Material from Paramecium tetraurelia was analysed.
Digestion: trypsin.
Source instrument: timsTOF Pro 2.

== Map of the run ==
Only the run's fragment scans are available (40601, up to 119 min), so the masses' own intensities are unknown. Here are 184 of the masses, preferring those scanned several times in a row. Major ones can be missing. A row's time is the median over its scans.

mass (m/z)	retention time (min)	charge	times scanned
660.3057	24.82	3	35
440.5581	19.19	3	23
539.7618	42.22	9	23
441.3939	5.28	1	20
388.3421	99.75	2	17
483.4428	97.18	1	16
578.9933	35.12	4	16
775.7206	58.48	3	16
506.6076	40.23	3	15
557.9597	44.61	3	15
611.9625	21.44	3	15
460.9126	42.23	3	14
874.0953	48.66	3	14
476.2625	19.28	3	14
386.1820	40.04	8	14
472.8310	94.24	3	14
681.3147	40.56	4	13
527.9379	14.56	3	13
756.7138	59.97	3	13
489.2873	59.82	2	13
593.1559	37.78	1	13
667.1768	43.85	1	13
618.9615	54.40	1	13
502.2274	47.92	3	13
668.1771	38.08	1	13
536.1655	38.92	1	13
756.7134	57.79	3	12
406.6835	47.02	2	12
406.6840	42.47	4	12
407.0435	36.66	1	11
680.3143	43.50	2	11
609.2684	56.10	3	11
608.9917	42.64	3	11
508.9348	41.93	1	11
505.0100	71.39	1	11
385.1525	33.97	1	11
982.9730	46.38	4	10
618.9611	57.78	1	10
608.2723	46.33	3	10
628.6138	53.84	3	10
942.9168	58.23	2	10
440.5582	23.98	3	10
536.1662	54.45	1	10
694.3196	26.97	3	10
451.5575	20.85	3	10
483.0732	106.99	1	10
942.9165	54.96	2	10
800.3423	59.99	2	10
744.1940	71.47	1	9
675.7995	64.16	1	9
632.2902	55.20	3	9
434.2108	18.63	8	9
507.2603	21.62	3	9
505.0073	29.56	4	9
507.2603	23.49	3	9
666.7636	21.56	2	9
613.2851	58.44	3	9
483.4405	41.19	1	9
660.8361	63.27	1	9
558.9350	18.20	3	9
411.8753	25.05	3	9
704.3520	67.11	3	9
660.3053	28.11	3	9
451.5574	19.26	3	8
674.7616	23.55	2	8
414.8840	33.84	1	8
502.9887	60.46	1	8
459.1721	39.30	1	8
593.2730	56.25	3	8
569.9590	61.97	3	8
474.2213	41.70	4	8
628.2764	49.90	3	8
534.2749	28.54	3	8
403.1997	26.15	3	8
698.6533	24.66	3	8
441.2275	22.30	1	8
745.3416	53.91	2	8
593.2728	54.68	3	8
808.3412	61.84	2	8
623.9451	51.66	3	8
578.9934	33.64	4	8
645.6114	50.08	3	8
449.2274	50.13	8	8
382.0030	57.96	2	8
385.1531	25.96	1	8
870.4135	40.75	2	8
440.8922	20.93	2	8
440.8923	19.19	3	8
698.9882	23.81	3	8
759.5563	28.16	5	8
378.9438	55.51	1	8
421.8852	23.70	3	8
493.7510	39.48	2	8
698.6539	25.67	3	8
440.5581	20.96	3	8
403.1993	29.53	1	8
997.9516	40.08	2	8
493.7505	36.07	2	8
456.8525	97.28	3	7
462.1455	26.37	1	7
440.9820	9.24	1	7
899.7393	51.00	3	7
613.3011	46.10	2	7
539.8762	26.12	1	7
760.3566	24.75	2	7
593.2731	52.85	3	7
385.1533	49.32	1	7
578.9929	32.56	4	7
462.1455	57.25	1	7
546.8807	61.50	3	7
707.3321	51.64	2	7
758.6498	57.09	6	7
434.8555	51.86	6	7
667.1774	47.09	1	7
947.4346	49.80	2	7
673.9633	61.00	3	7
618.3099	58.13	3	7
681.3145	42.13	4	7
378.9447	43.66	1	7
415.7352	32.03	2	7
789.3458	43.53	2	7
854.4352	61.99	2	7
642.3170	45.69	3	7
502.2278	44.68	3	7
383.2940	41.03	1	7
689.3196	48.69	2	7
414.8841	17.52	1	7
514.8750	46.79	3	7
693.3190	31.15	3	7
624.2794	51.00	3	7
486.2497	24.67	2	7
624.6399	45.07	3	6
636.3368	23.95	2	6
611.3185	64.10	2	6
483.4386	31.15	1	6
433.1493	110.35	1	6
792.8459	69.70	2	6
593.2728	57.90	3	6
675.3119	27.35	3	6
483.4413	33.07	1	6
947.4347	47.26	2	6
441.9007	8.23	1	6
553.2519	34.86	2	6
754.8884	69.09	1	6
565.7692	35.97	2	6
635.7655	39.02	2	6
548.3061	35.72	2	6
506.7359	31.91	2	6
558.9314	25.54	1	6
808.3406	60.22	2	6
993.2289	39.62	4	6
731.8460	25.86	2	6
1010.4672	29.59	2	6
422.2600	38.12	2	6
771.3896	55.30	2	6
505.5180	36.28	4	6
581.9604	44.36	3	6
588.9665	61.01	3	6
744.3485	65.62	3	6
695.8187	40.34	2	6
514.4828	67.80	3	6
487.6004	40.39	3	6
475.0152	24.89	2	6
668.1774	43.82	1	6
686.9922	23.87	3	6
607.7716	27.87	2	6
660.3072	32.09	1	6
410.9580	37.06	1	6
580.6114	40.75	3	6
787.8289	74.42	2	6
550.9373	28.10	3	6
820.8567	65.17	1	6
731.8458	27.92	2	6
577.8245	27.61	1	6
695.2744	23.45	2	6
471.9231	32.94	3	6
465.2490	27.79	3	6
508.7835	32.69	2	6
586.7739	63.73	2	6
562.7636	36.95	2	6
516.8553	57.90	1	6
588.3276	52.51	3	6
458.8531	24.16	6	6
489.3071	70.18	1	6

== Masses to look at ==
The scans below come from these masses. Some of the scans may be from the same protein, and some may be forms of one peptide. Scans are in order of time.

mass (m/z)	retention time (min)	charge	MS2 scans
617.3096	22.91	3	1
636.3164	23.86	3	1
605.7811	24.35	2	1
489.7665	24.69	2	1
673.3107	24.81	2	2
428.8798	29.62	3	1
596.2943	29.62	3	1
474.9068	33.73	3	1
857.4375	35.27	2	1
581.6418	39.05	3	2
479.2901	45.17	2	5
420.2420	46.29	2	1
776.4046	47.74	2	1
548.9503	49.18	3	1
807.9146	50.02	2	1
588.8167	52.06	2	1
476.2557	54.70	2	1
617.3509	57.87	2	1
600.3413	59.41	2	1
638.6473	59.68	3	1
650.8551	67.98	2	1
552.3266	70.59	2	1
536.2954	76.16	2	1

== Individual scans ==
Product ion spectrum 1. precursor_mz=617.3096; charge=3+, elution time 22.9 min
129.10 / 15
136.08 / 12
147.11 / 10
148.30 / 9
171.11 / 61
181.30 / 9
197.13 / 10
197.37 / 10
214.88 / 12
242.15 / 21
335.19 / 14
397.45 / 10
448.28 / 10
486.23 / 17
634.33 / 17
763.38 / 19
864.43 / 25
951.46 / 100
Top hit: IGAAGDKNTASTEADLTSK (prob. 99%)
From: 60S ribosomal protein L3 (GSPATT00002362001, A0DGR6)
Matched peaks:
ion	m/z
y1-H2O	129.10
y1	147.11
b2	171.11
b3	242.15
y3	335.19
y4	448.28
y6	634.33
y7	763.38
y8	864.43
y9	951.46

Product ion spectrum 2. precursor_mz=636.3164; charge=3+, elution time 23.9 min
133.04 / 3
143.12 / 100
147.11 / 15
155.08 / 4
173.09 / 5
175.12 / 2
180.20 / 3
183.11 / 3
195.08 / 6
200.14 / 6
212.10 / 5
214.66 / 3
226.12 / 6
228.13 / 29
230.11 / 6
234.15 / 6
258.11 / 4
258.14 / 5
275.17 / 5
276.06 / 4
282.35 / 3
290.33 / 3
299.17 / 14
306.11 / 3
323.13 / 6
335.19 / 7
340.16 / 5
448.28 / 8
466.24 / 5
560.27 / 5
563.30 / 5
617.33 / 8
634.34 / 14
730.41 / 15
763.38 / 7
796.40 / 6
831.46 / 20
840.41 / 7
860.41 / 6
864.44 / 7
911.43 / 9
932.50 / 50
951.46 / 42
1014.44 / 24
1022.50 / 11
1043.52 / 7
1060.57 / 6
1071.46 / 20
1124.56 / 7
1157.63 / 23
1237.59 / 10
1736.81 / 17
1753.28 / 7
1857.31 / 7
Relative to scan 1, the neutral mass is about 57.02 Da heavier. The peaks in common include scan 1's y1, y3, y4, y6, y7, y8 and y9. Shifted by that mass: scan 1's b2 to 228.13, b3 to 299.17.
Top hit: [+57.0215]-IGAAGDKNTASTEADLTSK (prob. 85%)
From: 60S ribosomal protein L3 (GSPATT00002362001, A0DGR6)
Matched peaks:
ion	m/z
a1	143.12
y1	147.11
internal TA-H2O	155.08
internal TA	173.09
a2	200.14
b2	228.13
y2	234.15
b3	299.17
y3	335.19
y4	448.28
y5	563.30
y6	634.34
y7	763.38
y17++	840.41
y18-NH3++	860.41
y8	864.44
y9	951.46
y10	1022.50
b11	1043.52
y12	1237.59
y18	1736.81

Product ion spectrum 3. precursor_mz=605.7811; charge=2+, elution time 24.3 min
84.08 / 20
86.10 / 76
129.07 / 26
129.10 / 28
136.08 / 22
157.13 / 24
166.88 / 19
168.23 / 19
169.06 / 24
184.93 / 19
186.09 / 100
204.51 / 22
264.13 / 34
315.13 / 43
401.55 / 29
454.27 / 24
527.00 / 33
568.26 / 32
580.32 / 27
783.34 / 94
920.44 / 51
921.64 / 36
Top hit: GQEISQNFC[+57.0215]K (prob. 90%)
From: DIRP domain-containing protein (GSPATT00029016001, A0BHG4)
Matched peaks:
ion	m/z
imm. K-NH3	84.08
imm. L/I	86.10
y1-H2O	129.10
b2-NH3	169.06
b2	186.09
b3	315.13
y4	568.26
y6	783.34

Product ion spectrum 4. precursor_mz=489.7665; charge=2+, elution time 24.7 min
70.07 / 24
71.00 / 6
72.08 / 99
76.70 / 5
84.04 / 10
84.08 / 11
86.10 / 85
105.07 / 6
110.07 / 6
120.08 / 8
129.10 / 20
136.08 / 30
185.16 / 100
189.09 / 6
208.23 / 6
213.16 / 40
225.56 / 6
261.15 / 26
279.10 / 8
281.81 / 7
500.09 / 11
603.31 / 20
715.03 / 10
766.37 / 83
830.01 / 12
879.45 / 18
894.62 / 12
Top hit: unidentified

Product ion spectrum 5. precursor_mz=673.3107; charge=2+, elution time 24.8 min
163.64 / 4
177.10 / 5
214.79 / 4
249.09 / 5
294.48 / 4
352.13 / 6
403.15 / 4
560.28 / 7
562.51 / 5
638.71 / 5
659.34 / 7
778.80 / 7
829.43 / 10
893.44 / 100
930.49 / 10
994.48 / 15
Top hit: GFM[+15.9949]TPQTSSM[+15.9949]VK (prob. 60%)
From: Uncharacterized protein (GSPATT00037864001, A0CF58), if the peptide is right
Matched peaks:
ion	m/z
a2	177.10
internal M[+15.9949]T	249.09
b3	352.13
y8	893.44
y9-CH4SO	930.49
y9	994.48

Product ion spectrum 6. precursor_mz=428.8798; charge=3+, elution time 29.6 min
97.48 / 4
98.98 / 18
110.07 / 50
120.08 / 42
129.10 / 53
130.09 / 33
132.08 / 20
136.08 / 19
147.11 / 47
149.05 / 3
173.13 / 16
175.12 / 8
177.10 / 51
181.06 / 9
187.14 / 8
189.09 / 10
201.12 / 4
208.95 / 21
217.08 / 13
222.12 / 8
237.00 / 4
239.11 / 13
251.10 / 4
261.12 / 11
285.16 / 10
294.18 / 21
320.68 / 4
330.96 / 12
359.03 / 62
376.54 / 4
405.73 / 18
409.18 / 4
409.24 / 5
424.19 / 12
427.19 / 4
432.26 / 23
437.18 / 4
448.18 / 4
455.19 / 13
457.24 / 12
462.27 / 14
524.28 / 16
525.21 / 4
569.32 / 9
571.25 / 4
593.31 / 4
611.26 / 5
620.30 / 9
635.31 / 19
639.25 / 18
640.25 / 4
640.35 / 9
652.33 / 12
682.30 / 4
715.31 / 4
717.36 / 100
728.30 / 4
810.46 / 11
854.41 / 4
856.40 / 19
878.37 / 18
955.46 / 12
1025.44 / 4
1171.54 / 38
Top hit: LSETHPYYFK (prob. 99%)
From: Uncharacterized protein (GSPATT00037864001, A0CF58)
Matched peaks:
ion	m/z
imm. H	110.07
imm. F	120.08
y1-H2O	129.10
y1-NH3	130.09
imm. Y	136.08
y1	147.11
a2	173.13
b2	201.12
y2	294.18
internal PYY	424.19
internal SETH	455.19
y3	457.24
internal PYYF	571.25
y4	620.30
y5	717.36
y6	854.41
y7	955.46
y9	1171.54
Apparently also in the isolation window: NM[+15.9949]TLGLAHGLSR (3+), giving y1 175.12, y4 432.26, y5 569.32, y6 640.35, y8 810.46

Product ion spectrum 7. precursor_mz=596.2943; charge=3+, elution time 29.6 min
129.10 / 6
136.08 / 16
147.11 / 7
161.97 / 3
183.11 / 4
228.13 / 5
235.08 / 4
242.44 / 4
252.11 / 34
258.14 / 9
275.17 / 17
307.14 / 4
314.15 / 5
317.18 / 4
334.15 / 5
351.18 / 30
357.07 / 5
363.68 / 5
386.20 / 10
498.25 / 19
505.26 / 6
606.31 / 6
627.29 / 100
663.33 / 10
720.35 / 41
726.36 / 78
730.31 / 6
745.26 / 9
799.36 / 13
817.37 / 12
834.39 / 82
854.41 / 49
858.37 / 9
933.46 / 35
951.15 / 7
Top hit: NHVFEVQVNGGTTEQK (prob. 99%)
From: a variant or close relative of 60S ribosomal protein L3 (GSPATT00002362001, A0DGR6)
Matched peaks:
ion	m/z
y1-H2O	129.10
y1	147.11
internal VQ	228.13
b2-NH3	235.08
b2	252.11
y2-NH3	258.14
y2	275.17
b5++	314.15
b3-NH3	334.15
b3	351.18
b6++	363.68
y3-H2O	386.20
b4	498.25
y4	505.26
y5	606.31
b5	627.29
y6	663.33
y7	720.35
b6	726.36
y8-NH3	817.37
y8	834.39
b7	854.41
y9	933.46

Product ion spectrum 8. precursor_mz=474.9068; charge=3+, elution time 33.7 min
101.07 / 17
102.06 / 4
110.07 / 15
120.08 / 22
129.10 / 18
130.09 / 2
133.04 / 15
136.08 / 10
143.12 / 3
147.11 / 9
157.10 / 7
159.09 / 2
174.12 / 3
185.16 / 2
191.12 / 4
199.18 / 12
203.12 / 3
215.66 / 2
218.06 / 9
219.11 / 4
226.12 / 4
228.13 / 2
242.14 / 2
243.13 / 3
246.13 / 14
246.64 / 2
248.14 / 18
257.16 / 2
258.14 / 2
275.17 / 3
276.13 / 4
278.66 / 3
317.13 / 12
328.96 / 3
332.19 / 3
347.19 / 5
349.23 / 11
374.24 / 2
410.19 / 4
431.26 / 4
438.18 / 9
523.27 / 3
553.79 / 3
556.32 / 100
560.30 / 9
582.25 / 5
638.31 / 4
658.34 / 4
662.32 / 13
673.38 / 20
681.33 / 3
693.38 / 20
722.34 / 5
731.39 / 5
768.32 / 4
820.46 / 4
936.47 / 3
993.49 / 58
Top hit: VGC[+57.0215]IGGWHPANVR (prob. 99%)
From: 60S ribosomal protein L3 (GSPATT00002362001, A0DGR6)
Matched peaks:
ion	m/z
imm. H	110.07
a2	129.10
imm. C(cam)	133.04
b2	157.10
imm. W	159.09
internal GC[+57.0215]	218.06
internal IGG	228.13
y2-NH3	257.16
y5++	278.66
b3	317.13
y6++	347.19
internal GGWH	438.18
y10++	553.79
y5	556.32
y12++	662.32
y6	693.38
y9	993.49

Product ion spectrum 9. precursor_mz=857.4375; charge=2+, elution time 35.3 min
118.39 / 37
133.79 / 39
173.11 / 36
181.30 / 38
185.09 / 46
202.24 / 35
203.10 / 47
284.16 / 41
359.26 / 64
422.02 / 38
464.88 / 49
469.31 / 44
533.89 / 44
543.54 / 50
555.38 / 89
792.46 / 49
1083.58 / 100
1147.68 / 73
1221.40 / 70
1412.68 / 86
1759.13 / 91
Top hit: TTVEAENNDGQPVLVK (prob. 90%)
From: Uncharacterized protein (GSPATT00017030001, A0DHZ2)
Matched peaks:
ion	m/z
b2-H2O	185.09
b2	203.10
b3-H2O	284.16
y3	359.26
y5	555.38
y10	1083.58
y13	1412.68

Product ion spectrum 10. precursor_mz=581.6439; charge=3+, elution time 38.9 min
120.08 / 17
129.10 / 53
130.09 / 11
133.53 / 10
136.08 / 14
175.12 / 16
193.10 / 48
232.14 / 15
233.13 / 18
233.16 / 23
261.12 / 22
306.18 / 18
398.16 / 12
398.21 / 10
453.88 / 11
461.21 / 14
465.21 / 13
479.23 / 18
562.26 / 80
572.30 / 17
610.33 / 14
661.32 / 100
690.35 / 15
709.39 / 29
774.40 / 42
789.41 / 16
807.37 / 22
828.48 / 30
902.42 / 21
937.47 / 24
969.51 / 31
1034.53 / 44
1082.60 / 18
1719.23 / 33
Top hit: KVGPNNVPYIVTNDGR (prob. 99%)
From: a variant or close relative of Uncharacterized protein (GSPATT00017030001, A0DHZ2)
Matched peaks:
ion	m/z
imm. Y	136.08
y1	175.12
y2	232.14
internal PY-CO	233.13
internal PY	261.12
y4	461.21
y5	562.26
b6	610.33
y6	661.32
b7	709.39
y7	774.40
b8-NH3	789.41
y8	937.47
b9	969.51
y9	1034.53
b10	1082.60

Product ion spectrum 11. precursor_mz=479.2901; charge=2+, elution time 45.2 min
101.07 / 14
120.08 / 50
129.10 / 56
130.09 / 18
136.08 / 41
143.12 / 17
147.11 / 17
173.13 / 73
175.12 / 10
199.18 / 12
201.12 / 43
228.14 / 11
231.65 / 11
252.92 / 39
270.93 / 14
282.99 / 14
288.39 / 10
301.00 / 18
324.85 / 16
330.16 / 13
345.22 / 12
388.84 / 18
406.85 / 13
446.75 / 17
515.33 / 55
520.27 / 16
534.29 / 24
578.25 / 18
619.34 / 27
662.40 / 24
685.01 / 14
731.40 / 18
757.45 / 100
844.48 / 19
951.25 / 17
Top hit: ISELLVQR (prob. 70%) or SIIELINR (prob. 5%)
Different peptides fit this precursor.
From: HIT-type domain-containing protein (GSPATT00010765001, A0CUY0), if the peptide is right
Matched peaks, taking the likeliest candidate:
ion	m/z
imm. Q	101.07
a2	173.13
y1	175.12
b2	201.12
b3	330.16
y4	515.33
y6	757.45
y7	844.48

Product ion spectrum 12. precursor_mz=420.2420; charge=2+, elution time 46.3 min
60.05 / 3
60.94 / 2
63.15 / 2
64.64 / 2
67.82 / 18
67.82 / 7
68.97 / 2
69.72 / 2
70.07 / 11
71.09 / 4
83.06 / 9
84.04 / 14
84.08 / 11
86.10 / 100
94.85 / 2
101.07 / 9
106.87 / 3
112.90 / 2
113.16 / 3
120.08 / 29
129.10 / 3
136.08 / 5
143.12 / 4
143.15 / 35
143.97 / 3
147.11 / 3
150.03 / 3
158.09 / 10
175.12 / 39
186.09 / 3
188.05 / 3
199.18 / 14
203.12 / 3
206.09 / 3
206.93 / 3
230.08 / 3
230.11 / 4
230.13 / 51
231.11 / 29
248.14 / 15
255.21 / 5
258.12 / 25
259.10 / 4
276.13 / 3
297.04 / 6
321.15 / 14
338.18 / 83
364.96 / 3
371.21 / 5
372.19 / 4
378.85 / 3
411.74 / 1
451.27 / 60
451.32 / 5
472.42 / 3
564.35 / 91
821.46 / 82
Top hit: unidentified

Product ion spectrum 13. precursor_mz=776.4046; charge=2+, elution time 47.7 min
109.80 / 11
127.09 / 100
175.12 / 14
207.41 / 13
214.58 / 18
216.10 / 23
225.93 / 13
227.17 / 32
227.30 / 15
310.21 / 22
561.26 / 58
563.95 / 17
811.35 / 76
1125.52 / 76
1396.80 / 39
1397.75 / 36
Top hit: LITVSQVSYPSSDR (prob. 90%)
From: Pre-mRNA-splicing factor 18 (GSPATT00028071001, A0BES1)
Matched peaks:
ion	m/z
y1	175.12
internal SQ	216.10
b2	227.17
b3-H2O	310.21
y5	561.26
y7	811.35
y10	1125.52

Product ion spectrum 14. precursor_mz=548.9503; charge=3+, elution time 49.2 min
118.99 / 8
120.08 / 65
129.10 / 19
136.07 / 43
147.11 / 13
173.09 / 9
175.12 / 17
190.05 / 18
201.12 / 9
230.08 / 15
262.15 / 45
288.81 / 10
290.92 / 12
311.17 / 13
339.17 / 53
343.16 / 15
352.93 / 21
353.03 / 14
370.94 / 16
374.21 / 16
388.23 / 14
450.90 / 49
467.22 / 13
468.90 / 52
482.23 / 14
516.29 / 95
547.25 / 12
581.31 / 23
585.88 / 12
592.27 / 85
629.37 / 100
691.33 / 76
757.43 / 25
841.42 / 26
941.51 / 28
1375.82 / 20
Top hit: VGPNNVPYIVTNDSR (prob. 99%)
From: Uncharacterized protein (GSPATT00017030001, A0DHZ2)
Matched peaks:
ion	m/z
a2	129.10
imm. Y	136.07
y1	175.12
y2	262.15
internal NVP	311.17
internal PYI	374.21
b5	482.23
b6	581.31
y5	592.27
y6	691.33
b8	841.42

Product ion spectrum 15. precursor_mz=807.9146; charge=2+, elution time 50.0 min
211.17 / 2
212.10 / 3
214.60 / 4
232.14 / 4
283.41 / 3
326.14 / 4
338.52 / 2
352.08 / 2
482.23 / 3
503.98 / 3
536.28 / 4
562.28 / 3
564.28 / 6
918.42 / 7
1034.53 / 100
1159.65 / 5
Against scan 10, the neutral mass is about 128.10 Da lighter. The peaks in common include that scan's y2 and y9. Shifted by that mass: scan 10's b6 to 482.23 (b5 here).
Top hit: VGPNNVPYIVTNDGR (prob. 60%)
From: a variant or close relative of Uncharacterized protein (GSPATT00017030001, A0DHZ2), if the peptide is right
Matched peaks:
ion	m/z
y2	232.14
internal PNN	326.14
b5	482.23
b6-NH3	564.28
y9	1034.53

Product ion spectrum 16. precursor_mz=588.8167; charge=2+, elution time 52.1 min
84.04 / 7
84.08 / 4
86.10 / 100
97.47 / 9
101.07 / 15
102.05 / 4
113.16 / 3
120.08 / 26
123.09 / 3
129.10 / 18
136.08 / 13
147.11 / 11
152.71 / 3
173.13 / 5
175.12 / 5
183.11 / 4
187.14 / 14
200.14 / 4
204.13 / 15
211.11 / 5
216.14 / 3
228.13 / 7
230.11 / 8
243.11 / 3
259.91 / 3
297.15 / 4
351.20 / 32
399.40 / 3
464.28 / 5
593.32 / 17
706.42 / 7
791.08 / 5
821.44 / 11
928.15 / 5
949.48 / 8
Top hit: INQDIEIFGK (prob. 99%)
From: DM10 domain-containing protein (GSPATT00034140001, A0C1J6)
Matched peaks:
ion	m/z
imm. E-H2O	84.04
imm. K-NH3	84.08
imm. L/I	86.10
imm. Q	101.07
imm. E	102.05
imm. F	120.08
y1-H2O	129.10
y1	147.11
a2	200.14
y2	204.13
b2-NH3	211.11
b2	228.13
internal NQ	243.11
y3	351.20
y4	464.28
y5	593.32
y6	706.42
y7	821.44

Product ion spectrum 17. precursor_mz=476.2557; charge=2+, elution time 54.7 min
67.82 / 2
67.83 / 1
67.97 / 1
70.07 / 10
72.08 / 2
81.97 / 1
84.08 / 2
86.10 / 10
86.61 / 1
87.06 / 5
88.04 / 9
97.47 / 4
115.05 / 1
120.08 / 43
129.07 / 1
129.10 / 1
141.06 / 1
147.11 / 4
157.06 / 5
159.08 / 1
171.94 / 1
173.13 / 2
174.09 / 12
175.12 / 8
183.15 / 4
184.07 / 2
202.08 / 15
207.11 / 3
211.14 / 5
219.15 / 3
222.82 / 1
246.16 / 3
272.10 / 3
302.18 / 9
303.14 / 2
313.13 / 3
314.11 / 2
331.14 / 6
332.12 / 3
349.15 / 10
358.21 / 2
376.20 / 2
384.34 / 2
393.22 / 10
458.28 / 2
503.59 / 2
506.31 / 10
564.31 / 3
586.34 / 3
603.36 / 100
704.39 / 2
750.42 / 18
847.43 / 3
Top hit: NSFPLFAR (prob. 99%)
From: Uncharacterized protein (GSPATT00001771001, A0D6R3)
Matched peaks:
ion	m/z
imm. P	70.07
imm. L/I	86.10
a1	87.06
imm. F	120.08
a2	174.09
y1	175.12
internal PL-CO	183.15
b2-H2O	184.07
b2	202.08
internal PL	211.14
y2	246.16
y5++	302.18
b3-H2O	331.14
b3-NH3	332.12
b3	349.15
internal FPL	358.21
y3-NH3	376.20
y3	393.22
y4	506.31
y5-NH3	586.34
y5	603.36
y6	750.42

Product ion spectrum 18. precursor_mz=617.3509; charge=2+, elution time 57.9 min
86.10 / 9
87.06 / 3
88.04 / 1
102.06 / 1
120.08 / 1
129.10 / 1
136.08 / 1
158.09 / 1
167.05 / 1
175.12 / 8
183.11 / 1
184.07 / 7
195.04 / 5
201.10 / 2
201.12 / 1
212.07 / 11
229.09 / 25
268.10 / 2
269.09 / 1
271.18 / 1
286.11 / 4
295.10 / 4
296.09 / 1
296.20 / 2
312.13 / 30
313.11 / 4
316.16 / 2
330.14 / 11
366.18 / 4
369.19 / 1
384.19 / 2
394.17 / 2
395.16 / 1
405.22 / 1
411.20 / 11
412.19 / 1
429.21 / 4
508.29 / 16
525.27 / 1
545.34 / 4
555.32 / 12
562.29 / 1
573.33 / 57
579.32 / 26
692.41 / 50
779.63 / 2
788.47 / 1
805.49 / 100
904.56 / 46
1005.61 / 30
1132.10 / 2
Top hit: NNTVILAGYLR (prob. 99%)
From: 40S ribosomal protein S21 (GSPATT00016116001, A0C1X5)
Matched peaks:
ion	m/z
imm. L/I	86.10
a1	87.06
imm. Y	136.08
y1-NH3	158.09
y1	175.12
internal TV-H2O	183.11
a2	201.10
internal TV	201.12
b2-NH3	212.07
b2	229.09
y2-NH3	271.18
b3-H2O	312.13
b3-NH3	313.11
b3	330.14
internal LAGY	405.22
b4-H2O	411.20
b4	429.21
y4	508.29
b5-NH3	525.27
y5	579.32
y6	692.41
y7-NH3	788.47
y7	805.49
y8	904.56
y9	1005.61

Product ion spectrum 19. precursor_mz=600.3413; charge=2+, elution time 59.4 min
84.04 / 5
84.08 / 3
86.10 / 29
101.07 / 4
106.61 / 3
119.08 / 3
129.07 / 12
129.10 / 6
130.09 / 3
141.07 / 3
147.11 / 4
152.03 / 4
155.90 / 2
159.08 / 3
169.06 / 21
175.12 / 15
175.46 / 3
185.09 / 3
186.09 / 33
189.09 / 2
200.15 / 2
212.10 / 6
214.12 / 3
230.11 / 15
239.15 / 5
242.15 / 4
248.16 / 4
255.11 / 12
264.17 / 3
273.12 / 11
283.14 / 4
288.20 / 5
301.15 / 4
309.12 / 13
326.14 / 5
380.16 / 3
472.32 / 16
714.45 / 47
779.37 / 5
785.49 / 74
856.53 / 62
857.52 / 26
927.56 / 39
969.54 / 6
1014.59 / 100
Top hit: GQSAAALEAILR (prob. 99%)
From: a variant or close relative of 40S ribosomal protein S21 (GSPATT00016116001, A0C1X5)
Matched peaks:
ion	m/z
imm. E-H2O	84.04
imm. L/I	86.10
imm. Q	101.07
internal SA-H2O	141.07
internal SA	159.08
b2-NH3	169.06
y1	175.12
b2	186.09
internal SAA-H2O	212.10
internal AAA	214.12
internal SAA	230.11
b3-H2O	255.11
b3	273.12
y2	288.20
internal SAAA	301.15
b4-H2O	326.14
y4	472.32
y6	714.45
y7	785.49
y8	856.53
y9	927.56
y10	1014.59

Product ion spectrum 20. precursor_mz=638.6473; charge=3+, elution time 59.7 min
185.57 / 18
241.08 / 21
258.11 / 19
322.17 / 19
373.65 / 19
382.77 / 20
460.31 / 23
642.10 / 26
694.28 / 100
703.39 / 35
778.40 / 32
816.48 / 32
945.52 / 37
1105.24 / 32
Top hit: DSHPEQFQEIQDSILK (prob. 90%)
From: DIRP domain-containing protein (GSPATT00029016001, A0BHG4)
Matched peaks:
ion	m/z
internal EQ	258.11
y4	460.31
b6	694.28
y6	703.39
y7	816.48
y8	945.52

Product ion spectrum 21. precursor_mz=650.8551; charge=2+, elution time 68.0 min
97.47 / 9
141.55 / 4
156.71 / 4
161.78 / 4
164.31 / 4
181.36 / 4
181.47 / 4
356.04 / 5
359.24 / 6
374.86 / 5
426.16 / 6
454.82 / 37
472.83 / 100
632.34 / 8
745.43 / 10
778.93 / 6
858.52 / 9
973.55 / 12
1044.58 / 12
Top hit: QQADIIC[+57.0215]LLAR (prob. 99%)
From: valine--tRNA ligase (GSPATT00034469001, A0C2H4)
Matched peaks:
ion	m/z
y3	359.24
b4-NH3	426.16
y5	632.34
y6	745.43
y7	858.52
y8	973.55
y9	1044.58

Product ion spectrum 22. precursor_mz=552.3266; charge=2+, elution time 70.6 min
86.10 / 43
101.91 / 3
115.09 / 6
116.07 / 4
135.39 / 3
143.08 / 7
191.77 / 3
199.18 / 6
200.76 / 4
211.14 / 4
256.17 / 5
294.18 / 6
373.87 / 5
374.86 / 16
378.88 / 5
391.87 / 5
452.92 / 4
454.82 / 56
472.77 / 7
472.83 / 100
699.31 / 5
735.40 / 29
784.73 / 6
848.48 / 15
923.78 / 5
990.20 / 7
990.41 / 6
Top hit: AALLDNVLFK (prob. 90%)
From: Uncharacterized protein (GSPATT00037864001, A0CF58)
Matched peaks:
ion	m/z
imm. L/I	86.10
a2	115.09
b2	143.08
b3	256.17
y2	294.18
y6	735.40
y7	848.48

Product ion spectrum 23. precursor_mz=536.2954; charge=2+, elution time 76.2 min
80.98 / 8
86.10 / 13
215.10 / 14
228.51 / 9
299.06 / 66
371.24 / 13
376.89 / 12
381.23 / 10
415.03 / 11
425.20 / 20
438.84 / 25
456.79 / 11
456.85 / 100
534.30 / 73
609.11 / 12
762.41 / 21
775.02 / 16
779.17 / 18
Top hit: [-17.0265]-QVVDIYVPR (prob. 99%)
From: 40S ribosomal protein S21 (GSPATT00016116001, A0C1X5)
Matched peaks:
ion	m/z
imm. L/I	86.10
y3	371.24
b4	425.20
y4	534.30
y6	762.41

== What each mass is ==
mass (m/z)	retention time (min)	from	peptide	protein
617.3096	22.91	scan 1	IGAAGDKNTASTEADLTSK	60S ribosomal protein L3 (A0DGR6)
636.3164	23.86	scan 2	[+57.0215]-IGAAGDKNTASTEADLTSK	60S ribosomal protein L3 (A0DGR6)
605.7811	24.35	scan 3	GQEISQNFC[+57.0215]K	DIRP domain-containing protein (A0BHG4)
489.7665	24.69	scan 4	unassigned	-
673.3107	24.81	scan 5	GFM[+15.9949]TPQTSSM[+15.9949]VK (uncertain)	Uncharacterized protein (A0CF58), if the peptide is right
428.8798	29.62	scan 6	LSETHPYYFK	Uncharacterized protein (A0CF58)
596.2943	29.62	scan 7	NHVFEVQVNGGTTEQK	a variant or close relative of 60S ribosomal protein L3 (A0DGR6)
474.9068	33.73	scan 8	VGC[+57.0215]IGGWHPANVR	60S ribosomal protein L3 (A0DGR6)
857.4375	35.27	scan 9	TTVEAENNDGQPVLVK	Uncharacterized protein (A0DHZ2)
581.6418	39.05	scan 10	KVGPNNVPYIVTNDGR	a variant or close relative of Uncharacterized protein (A0DHZ2)
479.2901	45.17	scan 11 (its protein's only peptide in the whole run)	ISELLVQR (uncertain)	HIT-type domain-containing protein (A0CUY0), if the peptide is right (rests on one peptide)
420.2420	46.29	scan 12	unassigned	-
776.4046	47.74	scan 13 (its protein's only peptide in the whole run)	LITVSQVSYPSSDR	Pre-mRNA-splicing factor 18 (A0BES1) (rests on one peptide)
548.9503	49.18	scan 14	VGPNNVPYIVTNDSR	Uncharacterized protein (A0DHZ2)
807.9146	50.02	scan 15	VGPNNVPYIVTNDGR (uncertain)	a variant or close relative of Uncharacterized protein (A0DHZ2), if the peptide is right
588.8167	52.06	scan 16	INQDIEIFGK	DM10 domain-containing protein (A0C1J6)
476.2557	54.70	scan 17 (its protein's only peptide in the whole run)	NSFPLFAR	Uncharacterized protein (A0D6R3) (rests on one peptide)
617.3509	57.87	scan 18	NNTVILAGYLR	40S ribosomal protein S21 (A0C1X5)
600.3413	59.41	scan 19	GQSAAALEAILR	a variant or close relative of 40S ribosomal protein S21 (A0C1X5)
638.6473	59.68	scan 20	DSHPEQFQEIQDSILK	DIRP domain-containing protein (A0BHG4)
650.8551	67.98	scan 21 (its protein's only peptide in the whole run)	QQADIIC[+57.0215]LLAR	valine--tRNA ligase (A0C2H4) (rests on one peptide)
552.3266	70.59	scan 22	AALLDNVLFK	Uncharacterized protein (A0CF58)
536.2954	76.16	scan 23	[-17.0265]-QVVDIYVPR	40S ribosomal protein S21 (A0C1X5)

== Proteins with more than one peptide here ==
- Scans 1, 2, 7 and 8: 3 peptides of 60S ribosomal protein L3 (GSPATT00002362001, A0DGR6) or of its close relatives.
- Scans 3 and 20: 2 peptides of DIRP domain-containing protein (GSPATT00029016001, A0BHG4). These scans cover residues 135-144 and 530-545 of its 552 residues.
- Scans 6 and 22: 2 peptides of Uncharacterized protein (GSPATT00037864001, A0CF58). These scans cover residues 93-102 and 140-149 of its 210 residues. Scan 5 may belong here too.
- Scans 9, 10 and 14: 3 peptides of Uncharacterized protein (GSPATT00017030001, A0DHZ2) or of its close relatives. Scan 15 may belong here too.
- Scans 18, 19 and 23: 3 peptides of 40S ribosomal protein S21 (GSPATT00016116001, A0C1X5) or of its close relatives.